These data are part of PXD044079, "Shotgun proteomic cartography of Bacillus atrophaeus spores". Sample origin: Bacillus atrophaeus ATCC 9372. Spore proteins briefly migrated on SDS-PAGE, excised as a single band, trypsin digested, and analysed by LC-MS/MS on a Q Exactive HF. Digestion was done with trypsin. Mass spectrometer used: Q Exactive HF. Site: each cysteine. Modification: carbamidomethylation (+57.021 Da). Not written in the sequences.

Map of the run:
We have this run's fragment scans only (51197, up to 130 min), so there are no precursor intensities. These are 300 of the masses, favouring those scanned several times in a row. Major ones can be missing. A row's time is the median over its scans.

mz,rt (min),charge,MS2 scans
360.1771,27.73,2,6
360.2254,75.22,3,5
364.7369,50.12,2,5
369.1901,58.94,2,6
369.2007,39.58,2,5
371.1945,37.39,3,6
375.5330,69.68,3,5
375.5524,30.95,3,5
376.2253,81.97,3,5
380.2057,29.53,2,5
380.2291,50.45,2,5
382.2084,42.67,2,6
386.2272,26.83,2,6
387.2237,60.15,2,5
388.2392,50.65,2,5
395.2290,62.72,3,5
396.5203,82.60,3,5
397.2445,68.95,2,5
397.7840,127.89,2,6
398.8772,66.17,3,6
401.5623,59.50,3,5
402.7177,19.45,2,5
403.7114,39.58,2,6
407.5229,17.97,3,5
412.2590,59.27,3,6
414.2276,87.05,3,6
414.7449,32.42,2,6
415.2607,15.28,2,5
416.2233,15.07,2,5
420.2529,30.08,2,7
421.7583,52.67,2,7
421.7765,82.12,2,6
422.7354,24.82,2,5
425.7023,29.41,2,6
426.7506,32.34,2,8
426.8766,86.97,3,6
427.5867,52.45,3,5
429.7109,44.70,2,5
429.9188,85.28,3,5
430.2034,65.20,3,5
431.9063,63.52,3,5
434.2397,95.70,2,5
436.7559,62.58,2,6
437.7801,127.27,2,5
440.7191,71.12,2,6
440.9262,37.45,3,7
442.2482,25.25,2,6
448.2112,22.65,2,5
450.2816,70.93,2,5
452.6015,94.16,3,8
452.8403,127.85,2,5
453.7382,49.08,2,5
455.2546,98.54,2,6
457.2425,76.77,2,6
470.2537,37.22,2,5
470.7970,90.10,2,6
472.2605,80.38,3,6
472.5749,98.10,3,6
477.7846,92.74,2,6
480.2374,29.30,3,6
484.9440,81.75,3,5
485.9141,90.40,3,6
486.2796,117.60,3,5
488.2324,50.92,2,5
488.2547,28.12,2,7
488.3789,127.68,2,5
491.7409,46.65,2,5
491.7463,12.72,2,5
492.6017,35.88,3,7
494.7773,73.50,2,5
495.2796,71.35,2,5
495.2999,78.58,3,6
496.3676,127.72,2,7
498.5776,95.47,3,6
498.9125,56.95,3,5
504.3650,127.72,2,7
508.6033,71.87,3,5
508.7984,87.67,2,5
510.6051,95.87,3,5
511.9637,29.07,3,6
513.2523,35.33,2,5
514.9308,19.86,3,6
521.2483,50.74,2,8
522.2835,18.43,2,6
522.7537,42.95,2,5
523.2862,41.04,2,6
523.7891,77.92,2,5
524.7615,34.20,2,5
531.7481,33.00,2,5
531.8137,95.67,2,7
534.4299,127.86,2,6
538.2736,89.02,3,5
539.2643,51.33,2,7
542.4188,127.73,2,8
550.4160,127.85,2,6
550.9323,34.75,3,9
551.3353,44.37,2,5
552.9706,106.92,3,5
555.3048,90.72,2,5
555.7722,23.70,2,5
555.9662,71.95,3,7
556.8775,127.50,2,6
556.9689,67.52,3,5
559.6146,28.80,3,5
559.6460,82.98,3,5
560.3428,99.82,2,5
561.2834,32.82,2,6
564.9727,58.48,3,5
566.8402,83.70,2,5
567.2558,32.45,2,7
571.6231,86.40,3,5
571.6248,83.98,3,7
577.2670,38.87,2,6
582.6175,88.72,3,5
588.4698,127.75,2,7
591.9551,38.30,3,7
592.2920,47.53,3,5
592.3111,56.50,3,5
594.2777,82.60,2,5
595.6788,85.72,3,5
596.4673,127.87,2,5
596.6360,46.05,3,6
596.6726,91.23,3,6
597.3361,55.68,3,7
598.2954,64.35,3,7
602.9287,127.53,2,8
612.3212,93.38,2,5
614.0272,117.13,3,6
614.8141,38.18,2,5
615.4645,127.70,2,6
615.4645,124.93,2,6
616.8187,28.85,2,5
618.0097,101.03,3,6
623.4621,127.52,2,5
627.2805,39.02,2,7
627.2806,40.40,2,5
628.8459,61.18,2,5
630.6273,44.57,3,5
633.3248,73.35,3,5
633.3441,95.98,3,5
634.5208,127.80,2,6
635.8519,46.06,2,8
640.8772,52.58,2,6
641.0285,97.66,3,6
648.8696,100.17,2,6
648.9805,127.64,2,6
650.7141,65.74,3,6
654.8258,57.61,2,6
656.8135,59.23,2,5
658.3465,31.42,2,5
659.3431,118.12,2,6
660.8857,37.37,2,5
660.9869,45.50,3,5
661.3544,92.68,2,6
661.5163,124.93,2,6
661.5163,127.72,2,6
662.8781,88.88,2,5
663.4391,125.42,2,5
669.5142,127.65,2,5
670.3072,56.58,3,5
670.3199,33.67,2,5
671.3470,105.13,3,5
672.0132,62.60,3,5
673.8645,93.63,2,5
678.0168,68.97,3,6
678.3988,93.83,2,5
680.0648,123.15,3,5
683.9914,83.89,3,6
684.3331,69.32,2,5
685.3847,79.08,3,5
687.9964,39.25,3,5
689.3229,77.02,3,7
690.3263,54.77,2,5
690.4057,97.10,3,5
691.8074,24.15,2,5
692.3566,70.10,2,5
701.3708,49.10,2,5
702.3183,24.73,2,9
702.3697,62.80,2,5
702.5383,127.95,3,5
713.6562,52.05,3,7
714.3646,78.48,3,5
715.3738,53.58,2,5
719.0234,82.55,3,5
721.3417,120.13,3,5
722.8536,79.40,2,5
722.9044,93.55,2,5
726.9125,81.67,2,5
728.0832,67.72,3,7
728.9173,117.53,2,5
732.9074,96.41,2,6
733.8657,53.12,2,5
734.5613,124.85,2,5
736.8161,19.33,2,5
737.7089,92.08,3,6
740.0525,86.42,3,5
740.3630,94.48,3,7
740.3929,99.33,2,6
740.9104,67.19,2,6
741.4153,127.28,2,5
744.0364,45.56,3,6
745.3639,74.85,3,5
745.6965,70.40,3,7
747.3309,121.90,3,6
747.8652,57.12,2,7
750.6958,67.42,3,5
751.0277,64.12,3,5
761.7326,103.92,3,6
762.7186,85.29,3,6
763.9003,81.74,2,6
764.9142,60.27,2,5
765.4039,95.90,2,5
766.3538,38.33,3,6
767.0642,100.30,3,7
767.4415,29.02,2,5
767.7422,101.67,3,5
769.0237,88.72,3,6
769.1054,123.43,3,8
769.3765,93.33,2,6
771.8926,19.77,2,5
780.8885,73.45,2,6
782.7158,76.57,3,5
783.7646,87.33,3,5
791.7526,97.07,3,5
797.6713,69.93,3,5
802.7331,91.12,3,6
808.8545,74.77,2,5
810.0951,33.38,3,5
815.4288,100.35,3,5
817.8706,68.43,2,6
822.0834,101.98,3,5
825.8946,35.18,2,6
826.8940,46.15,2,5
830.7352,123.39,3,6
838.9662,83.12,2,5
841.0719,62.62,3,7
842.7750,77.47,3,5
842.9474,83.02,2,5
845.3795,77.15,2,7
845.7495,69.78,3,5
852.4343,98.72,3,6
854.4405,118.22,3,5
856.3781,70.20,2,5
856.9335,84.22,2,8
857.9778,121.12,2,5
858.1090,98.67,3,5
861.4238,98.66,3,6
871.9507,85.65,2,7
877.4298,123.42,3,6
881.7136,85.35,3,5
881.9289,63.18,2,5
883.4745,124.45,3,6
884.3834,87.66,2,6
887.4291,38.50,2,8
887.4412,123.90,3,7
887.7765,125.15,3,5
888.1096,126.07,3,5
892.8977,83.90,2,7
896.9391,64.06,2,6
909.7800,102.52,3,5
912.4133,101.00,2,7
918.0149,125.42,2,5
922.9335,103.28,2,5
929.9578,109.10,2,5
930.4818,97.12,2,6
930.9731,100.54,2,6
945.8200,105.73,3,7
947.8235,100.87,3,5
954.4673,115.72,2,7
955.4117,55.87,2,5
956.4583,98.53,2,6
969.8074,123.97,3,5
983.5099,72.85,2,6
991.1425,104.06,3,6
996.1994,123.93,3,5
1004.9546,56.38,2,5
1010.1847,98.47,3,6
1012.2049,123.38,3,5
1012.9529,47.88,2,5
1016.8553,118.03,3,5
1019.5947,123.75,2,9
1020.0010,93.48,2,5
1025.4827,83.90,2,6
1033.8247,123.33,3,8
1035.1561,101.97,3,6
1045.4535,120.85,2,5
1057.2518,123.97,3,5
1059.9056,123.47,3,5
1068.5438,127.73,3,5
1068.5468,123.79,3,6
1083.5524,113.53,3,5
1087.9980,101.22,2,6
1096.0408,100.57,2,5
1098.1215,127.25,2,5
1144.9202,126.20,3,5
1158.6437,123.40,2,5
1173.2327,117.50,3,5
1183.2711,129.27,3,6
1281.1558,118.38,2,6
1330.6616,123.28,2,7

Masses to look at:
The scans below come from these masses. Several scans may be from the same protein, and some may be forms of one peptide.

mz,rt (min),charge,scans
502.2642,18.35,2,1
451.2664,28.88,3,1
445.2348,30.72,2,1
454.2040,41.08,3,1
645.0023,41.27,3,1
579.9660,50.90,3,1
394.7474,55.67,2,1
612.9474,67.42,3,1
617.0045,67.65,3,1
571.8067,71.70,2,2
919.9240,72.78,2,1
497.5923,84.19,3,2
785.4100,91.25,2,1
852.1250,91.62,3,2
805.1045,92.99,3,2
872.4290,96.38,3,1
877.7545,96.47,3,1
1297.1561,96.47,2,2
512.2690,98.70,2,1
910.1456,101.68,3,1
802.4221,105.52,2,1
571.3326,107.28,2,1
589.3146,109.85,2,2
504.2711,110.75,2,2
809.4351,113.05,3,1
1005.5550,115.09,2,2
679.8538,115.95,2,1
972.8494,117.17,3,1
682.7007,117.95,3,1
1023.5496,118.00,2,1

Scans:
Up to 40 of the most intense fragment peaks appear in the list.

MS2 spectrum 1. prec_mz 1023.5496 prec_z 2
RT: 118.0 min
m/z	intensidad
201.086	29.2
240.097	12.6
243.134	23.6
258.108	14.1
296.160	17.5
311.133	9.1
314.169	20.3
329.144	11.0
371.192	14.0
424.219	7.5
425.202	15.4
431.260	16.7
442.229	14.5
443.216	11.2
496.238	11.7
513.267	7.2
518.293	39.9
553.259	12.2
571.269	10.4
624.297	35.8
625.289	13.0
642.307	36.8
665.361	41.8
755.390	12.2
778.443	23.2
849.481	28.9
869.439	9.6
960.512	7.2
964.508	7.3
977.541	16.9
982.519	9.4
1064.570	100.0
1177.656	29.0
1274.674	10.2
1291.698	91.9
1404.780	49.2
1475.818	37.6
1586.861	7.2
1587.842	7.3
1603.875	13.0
First choice: EALEQAINISQALFSGNIK, firm
From: Tyrosine--tRNA ligase (tyrS, A0ABM5LZV2)
Annotated peaks: b2+ (201.086), int. EQ-H2O (240.097), int. LE (243.134), int. EQ (258.108), b3-H2O+ (296.160), int. EQA-H2O (311.133), b3+ (314.169), int. EQA (329.144), int. LEQ (371.192), b4-H2O+ (425.202), y4+ (431.260), int. ALEQ (442.229), b4+ (443.216), y5+ (518.293), b5-H2O+ (553.259), b5+ (571.269), b6-H2O+ (624.297), b6+ (642.307), y6+ (665.361), b7+ (755.390), y7+ (778.443), y8+ (849.481), b8+ (869.439), y9-NH3+ (960.512), b9-H2O+ (964.508), y9+ (977.541), b9+ (982.519), y10+ (1064.570), y11+ (1177.656), y12-NH3+ (1274.674), y12+ (1291.698), y13+ (1404.780), y14+ (1475.818), y15-NH3+ (1586.861), y15+ (1603.875)

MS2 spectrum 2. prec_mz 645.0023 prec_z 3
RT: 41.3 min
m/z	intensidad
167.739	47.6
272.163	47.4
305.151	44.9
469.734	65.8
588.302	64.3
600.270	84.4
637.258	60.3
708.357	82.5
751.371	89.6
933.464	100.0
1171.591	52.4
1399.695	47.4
First choice: QAREDIKNGAVYINGER, tentative
From: Tyrosine--tRNA ligase (tyrS, A0ABM5LZV2), if the peptide is right
Annotated peaks: b8-NH3++ (469.734), y5+ (588.302), b5+ (600.270), y6+ (751.371)

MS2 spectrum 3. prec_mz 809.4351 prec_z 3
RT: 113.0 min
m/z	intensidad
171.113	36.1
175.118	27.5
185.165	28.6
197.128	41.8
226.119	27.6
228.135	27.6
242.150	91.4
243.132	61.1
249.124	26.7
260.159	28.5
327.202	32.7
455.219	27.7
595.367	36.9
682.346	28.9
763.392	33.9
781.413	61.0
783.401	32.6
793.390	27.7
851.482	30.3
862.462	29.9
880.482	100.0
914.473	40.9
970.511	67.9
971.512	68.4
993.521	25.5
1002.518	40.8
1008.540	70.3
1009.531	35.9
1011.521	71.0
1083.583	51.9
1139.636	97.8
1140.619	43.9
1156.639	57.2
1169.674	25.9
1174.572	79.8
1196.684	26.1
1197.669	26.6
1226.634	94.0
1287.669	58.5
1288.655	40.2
First choice: IDKGTTFTFYIPTKPLDEVQI, good
From: histidine kinase (BATR1942_09435, A0ABM5LY18)
Annotated peaks: y2-H2O+ (242.150), y2-NH3+ (243.132), y2+ (260.159), int. PTK (327.202), b7+ (763.392), b9-H2O+ (993.521), b9+ (1011.521), y10+ (1139.636), b10+ (1174.572), b11+ (1287.669)

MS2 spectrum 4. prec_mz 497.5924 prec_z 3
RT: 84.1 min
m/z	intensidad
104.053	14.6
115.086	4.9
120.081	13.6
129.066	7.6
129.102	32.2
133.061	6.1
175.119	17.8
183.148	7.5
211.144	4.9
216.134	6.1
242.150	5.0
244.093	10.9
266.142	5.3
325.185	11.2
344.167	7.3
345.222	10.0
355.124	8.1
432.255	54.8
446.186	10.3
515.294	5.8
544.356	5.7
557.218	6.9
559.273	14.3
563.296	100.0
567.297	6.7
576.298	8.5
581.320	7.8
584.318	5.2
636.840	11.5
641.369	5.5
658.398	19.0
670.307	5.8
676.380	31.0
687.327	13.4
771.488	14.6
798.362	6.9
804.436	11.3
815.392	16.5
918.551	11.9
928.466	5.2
First choice: SKDDLQQIMSAVR, firm
From: Nucleotide-binding protein BATR1942_03145 (BATR1942_03145, A0ABN3Z7P7)
Annotated peaks: Imm-M (104.053), y1+ (175.119), b2+ (216.134), int. LQ (242.150), b6++ (344.167), y3+ (345.222), y4+ (432.255), b4+ (446.186), b5+ (559.273), y5+ (563.296), b6-NH3+ (670.307), y6+ (676.380), b6+ (687.327), b7-NH3+ (798.362), y7+ (804.436), b7+ (815.392), b8+ (928.466)

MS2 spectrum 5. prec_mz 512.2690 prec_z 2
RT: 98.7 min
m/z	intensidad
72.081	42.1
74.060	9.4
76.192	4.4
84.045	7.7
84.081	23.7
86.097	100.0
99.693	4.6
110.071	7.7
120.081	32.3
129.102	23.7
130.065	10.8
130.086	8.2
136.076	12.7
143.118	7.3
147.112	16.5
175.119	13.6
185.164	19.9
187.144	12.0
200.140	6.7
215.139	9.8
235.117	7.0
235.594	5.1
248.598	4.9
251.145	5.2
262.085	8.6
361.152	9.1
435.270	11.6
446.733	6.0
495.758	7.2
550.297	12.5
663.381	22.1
First choice: M(+15.99)NVIDFLR, firm
From: Tyrosine--tRNA ligase (tyrS, A0ABM5LZV2)
Annotated peaks: Imm-V (72.081), Imm-L/I (86.097), Imm-F (120.081), y1+ (175.119), b2+ (262.085), b3+ (361.152), y3+ (435.270), y4+ (550.297), y5+ (663.381)

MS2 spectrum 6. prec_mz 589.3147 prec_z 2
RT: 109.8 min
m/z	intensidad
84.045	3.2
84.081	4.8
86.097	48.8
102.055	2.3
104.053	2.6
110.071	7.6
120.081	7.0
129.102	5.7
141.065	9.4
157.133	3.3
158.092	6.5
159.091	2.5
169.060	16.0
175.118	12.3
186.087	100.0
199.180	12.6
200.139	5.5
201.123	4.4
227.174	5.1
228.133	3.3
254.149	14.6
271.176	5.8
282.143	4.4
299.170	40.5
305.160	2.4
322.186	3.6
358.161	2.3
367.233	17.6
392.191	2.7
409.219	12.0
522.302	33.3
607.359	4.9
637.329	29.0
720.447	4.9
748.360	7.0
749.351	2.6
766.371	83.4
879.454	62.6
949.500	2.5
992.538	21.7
First choice: ANLLEDLSFR, firm
From: Tyrosine--tRNA ligase (tyrS, A0ABM5LZV2)
Annotated peaks: Imm-E-H2O (84.045), Imm-L/I (86.097), Imm-E (102.055), Imm-F (120.081), a2+ (158.092), b2-NH3+ (169.060), y1+ (175.118), b2+ (186.087), int. LL-CO (199.180), int. NL-CO (200.139), int. LS (201.123), int. LL (227.174), int. NL (228.133), a3+ (271.176), b3-NH3+ (282.143), b3+ (299.170), y2-NH3+ (305.160), y2+ (322.186), int. LED (358.161), y3-NH3+ (392.191), y3+ (409.219), y4+ (522.302), y5+ (637.329), y6-H2O+ (748.360), y6-NH3+ (749.351), y6+ (766.371), y7+ (879.454), y8+ (992.538)

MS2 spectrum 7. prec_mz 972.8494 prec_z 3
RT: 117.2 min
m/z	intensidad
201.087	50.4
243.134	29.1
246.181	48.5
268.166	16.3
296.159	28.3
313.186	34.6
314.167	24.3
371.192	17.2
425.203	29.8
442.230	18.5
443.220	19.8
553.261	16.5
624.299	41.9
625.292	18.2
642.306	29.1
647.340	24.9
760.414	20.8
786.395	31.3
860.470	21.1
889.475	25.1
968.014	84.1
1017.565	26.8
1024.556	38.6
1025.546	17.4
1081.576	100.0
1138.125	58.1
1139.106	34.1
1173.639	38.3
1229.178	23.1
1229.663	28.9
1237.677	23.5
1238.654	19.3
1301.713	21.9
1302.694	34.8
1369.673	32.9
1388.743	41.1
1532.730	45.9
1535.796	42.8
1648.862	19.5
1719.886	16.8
Relative to scan 1, this peptide measures about 870.44 Da heavier. The peaks in common include that scan's b2+, b3+, b4+ and b6+. Shifted by that mass: that scan's y4+ to 1301.713 (y12+ here), y5+ to 1388.743 (y13+ here), y6+ to 1535.796 (y14+ here), y7+ to 1648.862 (y15+ here).
First choice: EALEQAINISQALFSGNIKELSAQDVK, firm
From: Tyrosine--tRNA ligase (tyrS, A0ABM5LZV2)
Annotated peaks: b2+ (201.087), int. LE (243.134), y2+ (246.181), b3-H2O+ (296.159), int. QAI (313.186), b3+ (314.167), int. LEQ (371.192), b4-H2O+ (425.203), int. ALEQ (442.230), b4+ (443.220), b5-H2O+ (553.261), b6-H2O+ (624.299), b6-NH3+ (625.292), b6+ (642.306), y6+ (647.340), y7+ (760.414), y16++ (860.470), y8+ (889.475), y18++ (968.014), y9+ (1017.565), y19++ (1024.556), y20++ (1081.576), y21++ (1138.125), y22++ (1173.639), y23++ (1237.677), y12+ (1301.713), y13+ (1388.743), y14+ (1535.796), y15+ (1648.862)

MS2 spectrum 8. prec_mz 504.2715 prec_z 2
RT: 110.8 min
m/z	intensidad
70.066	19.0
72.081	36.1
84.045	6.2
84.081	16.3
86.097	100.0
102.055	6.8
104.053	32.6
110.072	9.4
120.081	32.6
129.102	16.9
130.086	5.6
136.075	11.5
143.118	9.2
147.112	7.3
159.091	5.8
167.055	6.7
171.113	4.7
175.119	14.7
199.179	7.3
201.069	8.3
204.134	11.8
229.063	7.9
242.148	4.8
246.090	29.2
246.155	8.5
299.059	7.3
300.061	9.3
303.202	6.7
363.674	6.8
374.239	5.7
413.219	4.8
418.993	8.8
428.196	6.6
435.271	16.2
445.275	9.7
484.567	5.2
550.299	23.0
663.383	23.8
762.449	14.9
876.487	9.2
Compared with scan 5, the neutral mass is about 16.00 Da lighter. Recurring here: that scan's y1+, y3+, y4+ and y5+. Shifted by that mass: that scan's b2+ to 246.090.
First choice: MNVIDFLR, firm
From: Tyrosine--tRNA ligase (tyrS, A0ABM5LZV2)
Annotated peaks: Imm-V (72.081), Imm-L/I (86.097), Imm-M (104.053), Imm-F (120.081), y1+ (175.119), b2-NH3+ (229.063), b2+ (246.090), y3+ (435.271), y4+ (550.299), y5+ (663.383), y6+ (762.449), y7+ (876.487)

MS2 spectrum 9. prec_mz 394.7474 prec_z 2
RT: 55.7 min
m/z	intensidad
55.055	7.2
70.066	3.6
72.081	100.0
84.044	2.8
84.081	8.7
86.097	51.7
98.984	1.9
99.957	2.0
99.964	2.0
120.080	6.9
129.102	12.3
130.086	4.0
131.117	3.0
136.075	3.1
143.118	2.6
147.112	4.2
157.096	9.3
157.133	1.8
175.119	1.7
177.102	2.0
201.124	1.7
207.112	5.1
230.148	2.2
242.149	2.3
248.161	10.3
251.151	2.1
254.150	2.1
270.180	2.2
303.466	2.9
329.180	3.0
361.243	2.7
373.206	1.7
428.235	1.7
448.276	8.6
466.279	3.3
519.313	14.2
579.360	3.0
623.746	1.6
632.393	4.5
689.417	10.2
First choice: VGLASLTK, firm
From: 3-ketoacyl-(Acyl-carrier-protein) reductase (fabG, A0ABM5LZX1)
Annotated peaks: Imm-V (72.081), Imm-K-NH3 (84.081), Imm-L/I (86.097), a2+ (129.102), y1-NH3+ (130.086), y1+ (147.112), b2+ (157.096), int. SL (201.124), y2-H2O+ (230.148), int. GLA (242.149), y2+ (248.161), y5-H2O++ (251.151), b3+ (270.180), int. GLAS (329.180), y3+ (361.243), int. ASLT (373.206), y4+ (448.276), y5+ (519.313), y6+ (632.393), y7+ (689.417)

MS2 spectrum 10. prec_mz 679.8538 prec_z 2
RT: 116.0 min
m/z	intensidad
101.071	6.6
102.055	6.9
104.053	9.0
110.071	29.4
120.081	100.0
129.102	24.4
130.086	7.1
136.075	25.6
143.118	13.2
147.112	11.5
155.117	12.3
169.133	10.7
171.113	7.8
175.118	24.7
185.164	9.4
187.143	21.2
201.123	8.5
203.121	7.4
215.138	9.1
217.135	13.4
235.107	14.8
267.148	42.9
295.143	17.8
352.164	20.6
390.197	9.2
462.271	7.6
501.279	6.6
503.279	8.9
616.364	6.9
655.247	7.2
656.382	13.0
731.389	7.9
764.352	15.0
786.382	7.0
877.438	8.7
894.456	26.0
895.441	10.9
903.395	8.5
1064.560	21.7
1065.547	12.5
First choice: FFGIYDILNEK, firm
From: Uronate isomerase (uxaC, A0ABN3Z845)
Annotated peaks: Imm-E (102.055), Imm-F (120.081), y1-H2O+ (129.102), y1-NH3+ (130.086), Imm-Y (136.075), int. GI-CO (143.118), y1+ (147.112), int. GI (171.113), a2+ (267.148), b2+ (295.143), b3+ (352.164), y3+ (390.197), y4+ (503.279), y5+ (616.364), y6+ (731.389), y7+ (894.456), y9+ (1064.560)

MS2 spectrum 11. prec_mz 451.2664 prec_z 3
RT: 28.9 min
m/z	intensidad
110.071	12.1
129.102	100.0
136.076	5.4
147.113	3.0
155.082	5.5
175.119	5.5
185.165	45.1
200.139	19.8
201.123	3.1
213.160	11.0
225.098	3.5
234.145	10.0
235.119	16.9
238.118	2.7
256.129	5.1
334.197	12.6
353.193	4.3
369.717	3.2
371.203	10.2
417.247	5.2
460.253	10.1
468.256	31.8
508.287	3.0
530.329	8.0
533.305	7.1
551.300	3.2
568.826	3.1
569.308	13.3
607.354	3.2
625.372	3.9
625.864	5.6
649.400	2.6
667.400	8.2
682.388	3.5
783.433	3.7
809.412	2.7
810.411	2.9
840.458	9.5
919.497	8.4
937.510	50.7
First choice: MMLKKILPYSK, tentative
From: RNA methylase (BATR1942_13030, A0ABM5M042), if the peptide is right
Annotated peaks: y1-H2O+ (129.102), Imm-Y (136.076), y1+ (147.113), y2+ (234.145), y5+ (607.354)

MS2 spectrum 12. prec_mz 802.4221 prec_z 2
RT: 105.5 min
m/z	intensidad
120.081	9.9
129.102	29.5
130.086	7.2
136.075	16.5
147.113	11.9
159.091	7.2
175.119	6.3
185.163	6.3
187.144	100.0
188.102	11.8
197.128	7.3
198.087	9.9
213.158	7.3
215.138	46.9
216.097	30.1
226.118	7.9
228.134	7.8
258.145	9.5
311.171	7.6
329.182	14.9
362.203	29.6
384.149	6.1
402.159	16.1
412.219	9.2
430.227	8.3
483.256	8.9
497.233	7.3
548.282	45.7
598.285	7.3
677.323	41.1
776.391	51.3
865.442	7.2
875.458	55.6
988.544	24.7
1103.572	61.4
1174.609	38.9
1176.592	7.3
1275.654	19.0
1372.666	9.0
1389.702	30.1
First choice: TLNTADIVVEWSQK, firm
From: Tyrosine--tRNA ligase (tyrS, A0ABM5LZV2)
Annotated peaks: y1-H2O+ (129.102), y1-NH3+ (130.086), y1+ (147.113), Imm-W (159.091), int. IV-CO (185.163), a2+ (187.144), int. NT-CO (188.102), b2-H2O+ (197.128), int. NT-H2O (198.087), int. IV (213.158), b2+ (215.138), int. NT (216.097), int. LN (228.134), y2-NH3+ (258.145), b3-H2O+ (311.171), b3+ (329.182), y3+ (362.203), int. NTAD (402.159), b4-H2O+ (412.219), b4+ (430.227), b5-H2O+ (483.256), y4+ (548.282), b6-H2O+ (598.285), y5+ (677.323), y6+ (776.391), y7+ (875.458), y8+ (988.544), y9+ (1103.572), y10+ (1174.609), y11+ (1275.654), y12-NH3+ (1372.666), y12+ (1389.702)

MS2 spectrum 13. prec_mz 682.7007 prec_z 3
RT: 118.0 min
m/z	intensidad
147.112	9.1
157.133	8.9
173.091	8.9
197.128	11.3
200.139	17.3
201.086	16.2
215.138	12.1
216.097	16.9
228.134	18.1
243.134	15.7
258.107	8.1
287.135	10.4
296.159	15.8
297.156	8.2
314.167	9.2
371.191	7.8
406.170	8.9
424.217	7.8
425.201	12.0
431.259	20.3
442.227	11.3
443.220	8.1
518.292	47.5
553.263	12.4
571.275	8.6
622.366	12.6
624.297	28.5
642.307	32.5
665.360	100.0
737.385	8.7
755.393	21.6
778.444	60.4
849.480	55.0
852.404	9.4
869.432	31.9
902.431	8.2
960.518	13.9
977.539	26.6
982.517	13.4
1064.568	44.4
The same neutral mass as scan 1, at another charge and at about the same time. Shared peaks include that scan's b9+, y4+, y5+, y6+, y7+, y8+, y9+ and y10+.
First choice: EALEQAINISQALFSGNIK, firm
From: Tyrosine--tRNA ligase (tyrS, A0ABM5LZV2)
Annotated peaks: y1+ (147.112), a2+ (173.091), int. IN-CO (200.139), b2+ (201.086), int. LE-CO (215.138), int. SQ (216.097), int. IN (228.134), int. LE (243.134), int. EQ (258.107), int. SQA (287.135), b3-H2O+ (296.159), b3+ (314.167), int. LEQ (371.191), int. FSGN (406.170), b4-H2O+ (425.201), y4+ (431.259), int. ALEQ (442.227), y5+ (518.292), b5-H2O+ (553.263), b5+ (571.275), b6-H2O+ (624.297), b6+ (642.307), y6+ (665.360), b7-H2O+ (737.385), b7+ (755.393), y7+ (778.444), y8+ (849.480), b8-NH3+ (852.404), b8+ (869.432), y9-NH3+ (960.518), y9+ (977.539), b9+ (982.517), y10+ (1064.568)

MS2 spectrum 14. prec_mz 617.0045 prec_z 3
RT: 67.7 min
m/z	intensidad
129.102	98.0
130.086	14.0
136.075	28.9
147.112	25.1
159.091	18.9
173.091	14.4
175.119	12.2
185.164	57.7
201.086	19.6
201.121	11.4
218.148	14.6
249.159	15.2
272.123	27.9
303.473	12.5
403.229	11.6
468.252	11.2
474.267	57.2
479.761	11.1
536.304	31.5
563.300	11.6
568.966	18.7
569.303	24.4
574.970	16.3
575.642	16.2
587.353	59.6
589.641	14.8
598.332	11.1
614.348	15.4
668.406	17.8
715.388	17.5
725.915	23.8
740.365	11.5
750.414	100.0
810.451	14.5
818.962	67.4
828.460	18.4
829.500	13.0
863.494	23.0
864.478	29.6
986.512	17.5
First choice: GDVTKKEDLLYIANAAK, firm
From: 3-ketoacyl-(Acyl-carrier-protein) reductase (fabG, A0ABM5LZX1)
Annotated peaks: y1-H2O+ (129.102), y1-NH3+ (130.086), Imm-Y (136.075), y1+ (147.112), y2-NH3+ (201.121), y2+ (218.148), b3+ (272.123), y4+ (403.229), y5+ (474.267), y6+ (587.353), b13-NH3++ (715.388), y7+ (750.414), y8+ (863.494), b9+ (986.512)

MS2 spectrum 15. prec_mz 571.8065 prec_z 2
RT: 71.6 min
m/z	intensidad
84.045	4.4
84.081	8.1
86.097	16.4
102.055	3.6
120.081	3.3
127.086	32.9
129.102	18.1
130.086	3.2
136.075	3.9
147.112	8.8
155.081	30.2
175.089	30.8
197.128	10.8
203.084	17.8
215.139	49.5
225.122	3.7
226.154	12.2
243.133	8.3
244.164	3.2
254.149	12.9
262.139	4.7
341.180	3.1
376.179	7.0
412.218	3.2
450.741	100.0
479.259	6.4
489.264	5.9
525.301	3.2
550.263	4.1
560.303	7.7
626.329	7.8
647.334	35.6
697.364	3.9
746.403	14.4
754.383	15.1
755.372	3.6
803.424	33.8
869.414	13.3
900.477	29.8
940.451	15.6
First choice: ELPGVSALNDK, firm
From: Phosphoglycerate kinase (pgk, A0ABM5M189)
Annotated peaks: Imm-E-H2O (84.045), Imm-K-NH3 (84.081), Imm-L/I (86.097), a1+ (102.055), int. PG-CO (127.086), y1-H2O+ (129.102), y1-NH3+ (130.086), y1+ (147.112), int. PG (155.081), a2+ (215.139), b2-H2O+ (225.122), b2+ (243.133), int. PGV (254.149), y2+ (262.139), int. PGVS (341.180), y3+ (376.179), int. PGVSA (412.218), y9++ (450.741), y4+ (489.264), int. PGVSAL (525.301), y5+ (560.303), y6+ (647.334), y7+ (746.403), y8+ (803.424), y9+ (900.477)

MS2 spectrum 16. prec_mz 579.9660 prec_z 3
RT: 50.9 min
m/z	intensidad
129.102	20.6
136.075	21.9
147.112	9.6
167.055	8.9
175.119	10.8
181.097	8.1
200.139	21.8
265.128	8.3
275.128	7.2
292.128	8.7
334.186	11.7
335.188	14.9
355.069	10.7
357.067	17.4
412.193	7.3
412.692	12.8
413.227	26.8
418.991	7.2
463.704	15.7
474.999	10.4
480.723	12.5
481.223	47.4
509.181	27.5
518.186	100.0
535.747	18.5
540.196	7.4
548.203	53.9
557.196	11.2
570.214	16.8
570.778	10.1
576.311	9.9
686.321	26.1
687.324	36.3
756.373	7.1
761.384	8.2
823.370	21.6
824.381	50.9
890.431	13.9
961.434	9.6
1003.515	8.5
First choice: NIEYSKIENASGGTVR, good
From: Nucleotide-binding protein BATR1942_03145 (BATR1942_03145, A0ABN3Z7P7)
Annotated peaks: Imm-Y (136.075), y1+ (175.119), a2+ (200.139), y6+ (576.311), y8+ (761.384), y9+ (890.431), y10+ (1003.515)

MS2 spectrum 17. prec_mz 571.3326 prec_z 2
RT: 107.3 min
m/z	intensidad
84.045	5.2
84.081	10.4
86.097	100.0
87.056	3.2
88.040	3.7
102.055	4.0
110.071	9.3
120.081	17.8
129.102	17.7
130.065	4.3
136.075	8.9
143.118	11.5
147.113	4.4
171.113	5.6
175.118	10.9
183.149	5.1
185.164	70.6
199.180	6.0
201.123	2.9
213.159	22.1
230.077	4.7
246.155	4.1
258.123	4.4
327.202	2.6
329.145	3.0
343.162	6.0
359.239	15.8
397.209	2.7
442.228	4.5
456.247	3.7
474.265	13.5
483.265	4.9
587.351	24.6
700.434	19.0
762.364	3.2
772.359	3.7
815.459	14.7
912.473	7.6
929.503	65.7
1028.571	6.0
First choice: LVNDLLDLAR, firm
From: histidine kinase (BATR1942_09435, A0ABM5LY18)
Annotated peaks: Imm-L/I (86.097), Imm-N (87.056), Imm-D (88.040), y1+ (175.118), a2+ (185.164), b2+ (213.159), int. ND (230.077), y2+ (246.155), b3+ (327.202), int. VND (329.145), int. NDL (343.162), y3+ (359.239), b4+ (442.228), y8-H2O++ (456.247), y4+ (474.265), y5+ (587.351), y6+ (700.434), y7+ (815.459), y8-NH3+ (912.473), y8+ (929.503), y9+ (1028.571)

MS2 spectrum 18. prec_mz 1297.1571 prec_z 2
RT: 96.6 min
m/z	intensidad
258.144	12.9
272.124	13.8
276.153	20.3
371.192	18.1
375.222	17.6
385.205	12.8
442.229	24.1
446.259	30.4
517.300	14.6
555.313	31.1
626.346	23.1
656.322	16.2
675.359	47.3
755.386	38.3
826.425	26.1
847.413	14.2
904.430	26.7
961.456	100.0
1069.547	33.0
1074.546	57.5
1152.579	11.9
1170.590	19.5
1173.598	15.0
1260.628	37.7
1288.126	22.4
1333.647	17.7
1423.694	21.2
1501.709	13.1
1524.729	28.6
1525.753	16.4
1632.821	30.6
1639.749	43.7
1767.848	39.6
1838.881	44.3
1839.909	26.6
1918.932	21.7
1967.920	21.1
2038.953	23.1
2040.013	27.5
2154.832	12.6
First choice: AVAEALAEAKDTYSVIGGGDSAAAVEK, firm
From: Phosphoglycerate kinase (pgk, A0ABM5M189)
Annotated peaks: y2-H2O+ (258.144), int. AEA (272.124), y2+ (276.153), b4+ (371.192), y3+ (375.222), int. AEAL (385.205), b5+ (442.229), y4+ (446.259), y5+ (517.300), b6+ (555.313), b7+ (626.346), y7+ (675.359), b8+ (755.386), b9+ (826.425), y9+ (847.413), y10+ (904.430), y11+ (961.456), b11+ (1069.547), y12+ (1074.546), b12-H2O+ (1152.579), b12+ (1170.590), y13+ (1173.598), y14+ (1260.628), p-H2O++ (1288.126), b13+ (1333.647), y15+ (1423.694), y16+ (1524.729), b16+ (1632.821), y17+ (1639.749), y18+ (1767.848), y19+ (1838.881), b20+ (1918.932), y20+ (1967.920), y21+ (2038.953)

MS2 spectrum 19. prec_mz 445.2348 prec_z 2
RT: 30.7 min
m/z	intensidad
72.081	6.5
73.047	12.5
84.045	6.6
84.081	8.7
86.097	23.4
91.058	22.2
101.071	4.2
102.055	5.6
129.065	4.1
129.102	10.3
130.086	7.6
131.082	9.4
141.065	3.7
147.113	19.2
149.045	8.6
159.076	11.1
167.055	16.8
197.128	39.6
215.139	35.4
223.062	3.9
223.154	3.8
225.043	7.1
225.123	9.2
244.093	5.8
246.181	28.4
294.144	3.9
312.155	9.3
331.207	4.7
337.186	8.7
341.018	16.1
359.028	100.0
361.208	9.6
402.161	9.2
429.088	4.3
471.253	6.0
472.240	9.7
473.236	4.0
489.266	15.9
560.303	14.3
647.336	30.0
First choice: ELSAQDVK, firm
From: Tyrosine--tRNA ligase (tyrS, A0ABM5LZV2)
Annotated peaks: Imm-V (72.081), Imm-E-H2O (84.045), Imm-K-NH3 (84.081), Imm-L/I (86.097), Imm-Q (101.071), a1+ (102.055), y1-H2O+ (129.102), y1-NH3+ (130.086), int. SA-CO (131.082), int. SA-H2O (141.065), y1+ (147.113), int. SA (159.076), a2+ (215.139), b2-H2O+ (225.123), int. QD (244.093), y2+ (246.181), b3-H2O+ (312.155), y3+ (361.208), int. SAQD (402.161), y4-H2O+ (471.253), y4-NH3+ (472.240), y4+ (489.266), y5+ (560.303), y6+ (647.336)

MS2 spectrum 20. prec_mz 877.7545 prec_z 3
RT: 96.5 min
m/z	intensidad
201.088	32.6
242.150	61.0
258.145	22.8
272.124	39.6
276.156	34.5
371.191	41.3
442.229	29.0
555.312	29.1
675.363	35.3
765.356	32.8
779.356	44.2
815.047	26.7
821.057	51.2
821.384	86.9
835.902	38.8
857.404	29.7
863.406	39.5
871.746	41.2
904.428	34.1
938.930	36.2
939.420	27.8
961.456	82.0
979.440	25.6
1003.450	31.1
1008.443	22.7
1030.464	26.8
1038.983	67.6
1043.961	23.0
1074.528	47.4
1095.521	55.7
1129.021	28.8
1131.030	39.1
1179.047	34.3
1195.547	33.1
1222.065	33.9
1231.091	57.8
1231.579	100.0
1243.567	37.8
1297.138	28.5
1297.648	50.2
Relative to scan 18, the neutral mass is about 37.94 Da heavier. Shared peaks include scan 18's b4+, b5+, b6+, y2+, y7+, y10+, y11+ and y12+.
First choice: AVAEALAEAKDTYSVIGGGDSAAAVEK + a calcium ion in place of two protons (+37.947 Da) (site open), good
From: Phosphoglycerate kinase (pgk, A0ABM5M189)
Annotated peaks: int. AE (201.088), b3+ (242.150), y2-H2O+ (258.145), int. AEA (272.124), y2+ (276.156), b4+ (371.191), b5+ (442.229), b6+ (555.312), y7+ (675.363), b15++ (779.356), b16++ (835.902), p-H2O+++ (871.746), y10+ (904.428), y19++ (938.930), y11+ (961.456), y20++ (1003.450), y21-NH3++ (1030.464), y21++ (1038.983), y12+ (1074.528), y22++ (1095.521), b24++ (1129.021), y23++ (1131.030), y24++ (1195.547), y25-H2O++ (1222.065), y25++ (1231.091)

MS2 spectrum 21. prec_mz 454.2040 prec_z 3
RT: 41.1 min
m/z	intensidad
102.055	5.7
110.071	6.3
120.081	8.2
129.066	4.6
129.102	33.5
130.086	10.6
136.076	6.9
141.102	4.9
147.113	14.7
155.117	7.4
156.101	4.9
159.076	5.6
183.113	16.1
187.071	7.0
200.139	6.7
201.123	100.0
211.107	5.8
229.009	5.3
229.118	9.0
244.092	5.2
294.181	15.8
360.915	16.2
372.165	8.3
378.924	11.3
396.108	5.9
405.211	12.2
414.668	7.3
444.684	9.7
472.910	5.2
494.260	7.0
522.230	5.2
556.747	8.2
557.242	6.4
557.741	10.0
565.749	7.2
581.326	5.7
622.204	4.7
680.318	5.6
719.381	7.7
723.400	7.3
First choice: none found

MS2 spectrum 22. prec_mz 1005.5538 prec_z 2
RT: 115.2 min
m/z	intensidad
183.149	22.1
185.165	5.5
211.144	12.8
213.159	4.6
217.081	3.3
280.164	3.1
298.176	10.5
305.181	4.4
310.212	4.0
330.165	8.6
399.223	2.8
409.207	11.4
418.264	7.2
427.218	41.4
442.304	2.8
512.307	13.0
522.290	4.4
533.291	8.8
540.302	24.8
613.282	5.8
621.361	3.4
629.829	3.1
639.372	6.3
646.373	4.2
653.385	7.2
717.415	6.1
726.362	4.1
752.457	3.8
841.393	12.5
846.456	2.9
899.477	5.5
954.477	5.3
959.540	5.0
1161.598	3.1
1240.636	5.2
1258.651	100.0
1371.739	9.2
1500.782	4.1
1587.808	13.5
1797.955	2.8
First choice: IVPISEIPSDLEAIDIGTK, firm
From: Phosphoglycerate kinase (pgk, A0ABM5M189)
Annotated peaks: int. PI-CO (183.149), a2+ (185.165), int. PI (211.144), b2+ (213.159), int. SE (217.081), int. PIS-H2O (280.164), int. PIS (298.176), y3+ (305.181), b3+ (310.212), int. ISE (330.165), int. IDIG (399.223), y4+ (418.264), int. PISE (427.218), y5+ (533.291), int. PISEI (540.302), int. PSDLEA (613.282), b6-H2O+ (621.361), y12++ (629.829), b6+ (639.372), y6+ (646.373), y7+ (717.415), b7+ (752.457), y8+ (846.456), y17++ (899.477), y9+ (959.540), y11+ (1161.598), y12-H2O+ (1240.636), y12+ (1258.651), y13+ (1371.739), y14+ (1500.782), y15+ (1587.808), y17+ (1797.955)

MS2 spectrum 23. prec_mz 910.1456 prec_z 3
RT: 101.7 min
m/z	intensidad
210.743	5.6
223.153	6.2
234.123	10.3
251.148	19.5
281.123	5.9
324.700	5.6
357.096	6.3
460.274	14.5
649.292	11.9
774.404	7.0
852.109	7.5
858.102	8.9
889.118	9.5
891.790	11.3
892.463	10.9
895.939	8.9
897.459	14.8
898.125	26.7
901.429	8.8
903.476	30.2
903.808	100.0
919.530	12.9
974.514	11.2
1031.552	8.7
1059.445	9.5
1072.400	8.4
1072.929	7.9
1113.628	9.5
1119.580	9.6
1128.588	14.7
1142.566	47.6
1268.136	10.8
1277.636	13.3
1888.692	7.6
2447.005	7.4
First choice: QTEIGHILSAEDRIEDQFTVLRR picked at isotope +2, tentative
From: Tyrosine--tRNA ligase (tyrS, A0ABM5LZV2), if the peptide is right
Annotated peaks: int. HI-CO (223.153), int. HI (251.148), y7++ (460.274), b6-NH3+ (649.292), y12++ (774.404), b16-NH3++ (895.939), p-H2O+++ (903.476), p-NH3+++ (903.808), y7+ (919.530), y16++ (974.514), y19-NH3++ (1119.580), b22-NH3++ (1268.136)

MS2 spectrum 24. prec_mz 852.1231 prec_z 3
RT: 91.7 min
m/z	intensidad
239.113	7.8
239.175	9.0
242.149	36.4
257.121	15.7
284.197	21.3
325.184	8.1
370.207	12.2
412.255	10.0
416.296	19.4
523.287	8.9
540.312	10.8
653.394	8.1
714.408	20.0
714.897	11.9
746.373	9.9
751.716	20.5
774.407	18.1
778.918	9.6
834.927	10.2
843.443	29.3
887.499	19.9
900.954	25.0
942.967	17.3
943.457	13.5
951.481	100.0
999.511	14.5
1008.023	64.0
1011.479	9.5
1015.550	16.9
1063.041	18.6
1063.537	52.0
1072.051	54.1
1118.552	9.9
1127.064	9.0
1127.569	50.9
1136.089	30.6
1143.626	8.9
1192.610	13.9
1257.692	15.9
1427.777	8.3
First choice: GLIQQITDEEGLNKQLNEDKIR, firm
From: Tyrosine--tRNA ligase (tyrS, A0ABM5LZV2)
Annotated peaks: int. IQ (242.149), b3+ (284.197), int. IQQ (370.207), b4+ (412.255), y3+ (416.296), b5-NH3+ (523.287), b5+ (540.312), b6+ (653.394), y12++ (714.408), y6+ (774.407), y13++ (778.918), y14-NH3++ (834.927), y14++ (843.443), y7+ (887.499), y15++ (900.954), y16-NH3++ (942.967), y16++ (951.481), y17-NH3++ (999.511), y17++ (1008.023), y8+ (1015.550), y18-H2O++ (1063.041), y18-NH3++ (1063.537), y18++ (1072.051), y19-H2O++ (1127.064), b10+ (1127.569), y19++ (1136.089), y20++ (1192.610), y10+ (1257.692), y12+ (1427.777)

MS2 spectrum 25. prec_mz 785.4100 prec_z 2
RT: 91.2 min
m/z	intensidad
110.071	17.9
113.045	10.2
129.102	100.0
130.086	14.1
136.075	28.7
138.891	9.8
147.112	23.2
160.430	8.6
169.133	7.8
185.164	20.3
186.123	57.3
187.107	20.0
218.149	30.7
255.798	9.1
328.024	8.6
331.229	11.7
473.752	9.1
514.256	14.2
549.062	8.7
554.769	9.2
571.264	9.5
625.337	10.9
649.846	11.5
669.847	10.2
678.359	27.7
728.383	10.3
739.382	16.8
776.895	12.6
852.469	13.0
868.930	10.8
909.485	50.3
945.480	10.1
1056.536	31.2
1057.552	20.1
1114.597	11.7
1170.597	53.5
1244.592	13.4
First choice: DVGKNFGINYMLAK, firm
From: Tyrosine--tRNA ligase (tyrS, A0ABM5LZV2)
Annotated peaks: y1-H2O+ (129.102), y1-NH3+ (130.086), Imm-Y (136.075), y1+ (147.112), int. GK (186.123), a2+ (187.107), y2+ (218.149), y3+ (331.229), b5+ (514.256), b10++ (554.769), y5+ (625.337), y11++ (649.846), y12-NH3++ (669.847), y12++ (678.359), y6+ (739.382), p-NH3++ (776.895), y7+ (852.469), y8+ (909.485), b9+ (945.480), y9+ (1056.536), y10+ (1170.597)

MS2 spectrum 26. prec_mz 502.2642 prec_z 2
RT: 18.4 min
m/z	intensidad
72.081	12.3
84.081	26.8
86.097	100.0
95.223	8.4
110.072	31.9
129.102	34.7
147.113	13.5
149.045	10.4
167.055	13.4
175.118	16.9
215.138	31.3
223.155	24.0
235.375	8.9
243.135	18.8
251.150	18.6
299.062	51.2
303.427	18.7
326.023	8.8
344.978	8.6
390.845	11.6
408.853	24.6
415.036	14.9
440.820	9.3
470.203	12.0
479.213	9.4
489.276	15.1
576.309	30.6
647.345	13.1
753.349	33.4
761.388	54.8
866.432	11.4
Against scan 16, this peptide measures about 734.36 Da lighter. Shared peaks include that scan's y1+, y6+ and y8+.
First choice: IENASGGTVR, firm
From: Nucleotide-binding protein BATR1942_03145 (BATR1942_03145, A0ABN3Z7P7)
Annotated peaks: Imm-V (72.081), Imm-L/I (86.097), y1+ (175.118), a2+ (215.138), b2+ (243.135), y5+ (489.276), y6+ (576.309), y7+ (647.345), y8+ (761.388)

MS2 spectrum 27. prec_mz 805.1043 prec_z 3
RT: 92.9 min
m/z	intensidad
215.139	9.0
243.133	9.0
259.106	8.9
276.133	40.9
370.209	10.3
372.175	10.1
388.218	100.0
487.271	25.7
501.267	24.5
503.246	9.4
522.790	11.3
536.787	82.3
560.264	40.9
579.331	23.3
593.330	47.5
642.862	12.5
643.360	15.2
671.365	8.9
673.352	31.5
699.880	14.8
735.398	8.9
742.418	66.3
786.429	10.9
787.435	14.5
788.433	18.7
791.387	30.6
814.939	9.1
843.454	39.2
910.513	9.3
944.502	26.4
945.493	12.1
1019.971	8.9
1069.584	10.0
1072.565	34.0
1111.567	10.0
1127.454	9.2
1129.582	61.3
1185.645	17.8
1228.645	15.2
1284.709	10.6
First choice: FQLAGHHPIALVGGATGLIGDPSGK, firm
From: Tyrosine--tRNA ligase (tyrS, A0ABM5LZV2)
Annotated peaks: b2-NH3+ (259.106), b2+ (276.133), y4-H2O+ (370.209), int. HHP (372.175), y4+ (388.218), b9++ (501.267), y5+ (503.246), b10++ (536.787), y6+ (560.264), b11++ (593.330), b12++ (642.862), b12++ isotope (643.360), b13++ (671.365), y7+ (673.352), b14++ (699.880), b15++ (735.398), y8+ (786.429), b7+ (791.387), y9+ (843.454), y10+ (944.502), y23++ (1069.584), b10+ (1072.565), y13-H2O+ (1111.567), y13+ (1129.582), b11+ (1185.645), y14+ (1228.645), b12+ (1284.709)

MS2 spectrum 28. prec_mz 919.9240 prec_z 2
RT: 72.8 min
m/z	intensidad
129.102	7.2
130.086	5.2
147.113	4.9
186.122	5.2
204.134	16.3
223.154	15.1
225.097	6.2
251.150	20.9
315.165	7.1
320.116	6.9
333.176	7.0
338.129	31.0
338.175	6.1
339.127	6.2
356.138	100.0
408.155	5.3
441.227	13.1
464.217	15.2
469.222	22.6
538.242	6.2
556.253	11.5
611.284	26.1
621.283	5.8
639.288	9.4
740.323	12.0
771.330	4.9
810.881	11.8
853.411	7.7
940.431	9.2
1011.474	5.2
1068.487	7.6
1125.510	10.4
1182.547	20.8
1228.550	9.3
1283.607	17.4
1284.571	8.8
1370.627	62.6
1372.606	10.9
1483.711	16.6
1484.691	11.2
First choice: MSHISTGGGASLEFMEGK, firm
From: Phosphoglycerate kinase (pgk, A0ABM5M189)
Annotated peaks: y1-H2O+ (129.102), y1-NH3+ (130.086), y1+ (147.113), y2-H2O+ (186.122), y2+ (204.134), int. HI-CO (223.154), int. SH (225.097), int. HI (251.150), y3-H2O+ (315.165), y3+ (333.176), b3-H2O+ (338.129), b3+ (356.138), int. EFM (408.155), a4+ (441.227), y4+ (464.217), b4+ (469.222), b5-H2O+ (538.242), b5+ (556.253), y5+ (611.284), b6-H2O+ (639.288), y6+ (740.323), y16++ (810.881), y7+ (853.411), y8+ (940.431), y9+ (1011.474), y10+ (1068.487), y11+ (1125.510), y12+ (1182.547), b13+ (1228.550), y13+ (1283.607), y14+ (1370.627), y15+ (1483.711)

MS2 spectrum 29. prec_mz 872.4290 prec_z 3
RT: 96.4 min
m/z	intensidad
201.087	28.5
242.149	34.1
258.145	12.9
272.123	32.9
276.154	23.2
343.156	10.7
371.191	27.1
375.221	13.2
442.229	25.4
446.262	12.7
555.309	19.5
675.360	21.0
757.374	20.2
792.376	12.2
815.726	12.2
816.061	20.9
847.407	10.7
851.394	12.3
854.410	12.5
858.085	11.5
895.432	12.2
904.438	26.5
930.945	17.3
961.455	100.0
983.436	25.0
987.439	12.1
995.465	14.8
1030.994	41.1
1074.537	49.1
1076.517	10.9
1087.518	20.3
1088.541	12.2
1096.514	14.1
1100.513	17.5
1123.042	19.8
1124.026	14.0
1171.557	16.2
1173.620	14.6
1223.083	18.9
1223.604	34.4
Against scan 18, the neutral mass is about 21.97 Da heavier. The peaks in common include scan 18's y3+, y4+, y7+, y9+, y10+, y11+, y12+ and y13+.
First choice: AVAEALAEAKDTYSVIGGGDSAAAVEK and a sodium ion in place of a proton (+21.982 Da), position not fixed by the fragments, good
From: Phosphoglycerate kinase (pgk, A0ABM5M189)
Annotated peaks: int. AE (201.087), b3+ (242.149), y2-H2O+ (258.145), int. AEA (272.123), y2+ (276.154), b4+ (371.191), y3+ (375.221), b5+ (442.229), y4+ (446.262), b6+ (555.309), y7+ (675.360), y25+++ (815.726), y25+++ isotope (816.061), y9+ (847.407), y18++ (895.432), y10+ (904.438), y19++ (930.945), y11+ (961.455), y20++ (995.465), y21++ (1030.994), y12+ (1074.537), b23-H2O++ (1076.517), y22++ (1087.518), y23++ (1123.042), y13+ (1173.620), y25++ (1223.083)

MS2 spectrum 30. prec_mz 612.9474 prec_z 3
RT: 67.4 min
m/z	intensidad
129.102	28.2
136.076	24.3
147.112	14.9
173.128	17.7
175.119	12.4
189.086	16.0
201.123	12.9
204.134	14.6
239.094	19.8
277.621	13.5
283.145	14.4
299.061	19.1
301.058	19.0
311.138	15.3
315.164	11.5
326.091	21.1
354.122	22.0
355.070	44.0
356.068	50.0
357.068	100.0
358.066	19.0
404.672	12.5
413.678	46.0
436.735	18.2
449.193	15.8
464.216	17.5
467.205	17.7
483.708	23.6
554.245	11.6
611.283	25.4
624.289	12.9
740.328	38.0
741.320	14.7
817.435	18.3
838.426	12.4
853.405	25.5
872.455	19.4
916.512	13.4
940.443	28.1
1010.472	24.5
Relative to scan 28, this peptide measures about 2.01 Da lighter. The peaks in common include scan 28's y1+, y2+, y4+, y5+, y6+, y7+ and y8+. Shifted by that mass: that scan's b3+ to 354.122, b4+ to 467.205.
First choice: M(+15.99)S(-18.01)HISTGGGASLEFMEGK, fair; or M(+15.99)SHIS(-18.01)TGGGASLEFMEGK, speculative
Too few site-determining ions to place the modification firmly.
From: Phosphoglycerate kinase (pgk, A0ABM5M189)
Annotated peaks under the best match: y1-H2O+ (129.102), y1+ (147.112), y2+ (204.134), b5++ (277.621), y3-H2O+ (315.164), b3+ (354.122), b9-H2O++ (404.672), b9++ (413.678), b10++ (449.193), y4+ (464.216), b4+ (467.205), b11-H2O++ (483.708), y5+ (611.283), y6+ (740.328), y7+ (853.405), y8+ (940.443)

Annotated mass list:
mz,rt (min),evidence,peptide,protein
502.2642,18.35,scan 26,IENASGGTVR,Nucleotide-binding protein BATR1942_03145 (A0ABN3Z7P7)
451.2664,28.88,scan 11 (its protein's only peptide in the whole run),MMLKKILPYSK (only a guess),"RNA methylase (A0ABM5M042), if the peptide is right (rests on one peptide)"
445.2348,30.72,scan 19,ELSAQDVK,tyrS
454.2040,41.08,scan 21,no label,-
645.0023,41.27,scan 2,QAREDIKNGAVYINGER (uncertain),"tyrS, if the peptide is right"
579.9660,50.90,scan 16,NIEYSKIENASGGTVR,Nucleotide-binding protein BATR1942_03145 (A0ABN3Z7P7)
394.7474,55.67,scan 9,VGLASLTK,fabG
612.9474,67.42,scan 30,M(+15.99)S(-18.01)HISTGGGASLEFMEGK (site uncertain),pgk
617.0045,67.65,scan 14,GDVTKKEDLLYIANAAK,fabG
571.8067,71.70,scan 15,ELPGVSALNDK,pgk
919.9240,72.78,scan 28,MSHISTGGGASLEFMEGK,pgk
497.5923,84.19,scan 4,SKDDLQQIMSAVR,Nucleotide-binding protein BATR1942_03145 (A0ABN3Z7P7)
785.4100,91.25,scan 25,DVGKNFGINYMLAK,tyrS
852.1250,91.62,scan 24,GLIQQITDEEGLNKQLNEDKIR,tyrS
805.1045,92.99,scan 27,FQLAGHHPIALVGGATGLIGDPSGK,tyrS
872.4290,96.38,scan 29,AVAEALAEAKDTYSVIGGGDSAAAVEK with a sodium ion in place of a proton (+21.982 Da); the site is not settled,pgk
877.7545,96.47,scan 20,"AVAEALAEAKDTYSVIGGGDSAAAVEK plus a calcium ion in place of two protons (+37.947 Da), site not determined",pgk
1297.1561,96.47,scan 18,AVAEALAEAKDTYSVIGGGDSAAAVEK,pgk
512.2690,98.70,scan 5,M(+15.99)NVIDFLR,tyrS
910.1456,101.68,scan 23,QTEIGHILSAEDRIEDQFTVLRR picked at isotope +2 (uncertain),"tyrS, if the peptide is right"
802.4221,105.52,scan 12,TLNTADIVVEWSQK,tyrS
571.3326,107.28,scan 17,LVNDLLDLAR,histidine kinase (A0ABM5LY18)
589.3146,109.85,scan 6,ANLLEDLSFR,tyrS
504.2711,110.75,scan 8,MNVIDFLR,tyrS
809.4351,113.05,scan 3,IDKGTTFTFYIPTKPLDEVQI,histidine kinase (A0ABM5LY18)
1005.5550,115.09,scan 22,IVPISEIPSDLEAIDIGTK,pgk
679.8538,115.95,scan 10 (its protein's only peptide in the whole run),FFGIYDILNEK,uxaC (rests on one peptide)
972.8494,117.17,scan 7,EALEQAINISQALFSGNIKELSAQDVK,tyrS
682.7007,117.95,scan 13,EALEQAINISQALFSGNIK,tyrS
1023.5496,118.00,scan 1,EALEQAINISQALFSGNIK,tyrS

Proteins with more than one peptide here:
- Scans 1, 5, 6, 7, 8, 12, 13, 19, 24, 25 and 27: 9 peptides of Tyrosine--tRNA ligase (tyrS, A0ABM5LZV2). These scans cover residues 2-33, 59-83, 88-101, 131-152 and 312-338 of its 422 residues. Scans 2 and 23 may belong here too.
- Scans 3 and 17: 2 peptides of histidine kinase (BATR1942_09435, A0ABM5LY18). These scans cover residues 418-427 and 575-595 of its 595 residues.
- Scans 4, 16 and 26: 3 peptides of Nucleotide-binding protein BATR1942_03145 (BATR1942_03145, A0ABN3Z7P7). These scans cover residues 79-94 and 137-149 of its 163 residues.
- Scans 9 and 14: 2 peptides of 3-ketoacyl-(Acyl-carrier-protein) reductase (fabG, A0ABM5LZX1). These scans cover residues 58-74 and 160-167 of its 255 residues.
- Scans 15, 18, 20, 22, 28, 29 and 30: 4 peptides of Phosphoglycerate kinase (pgk, A0ABM5M189). These scans cover residues 280-298, 333-359 and 366-394 of its 394 residues.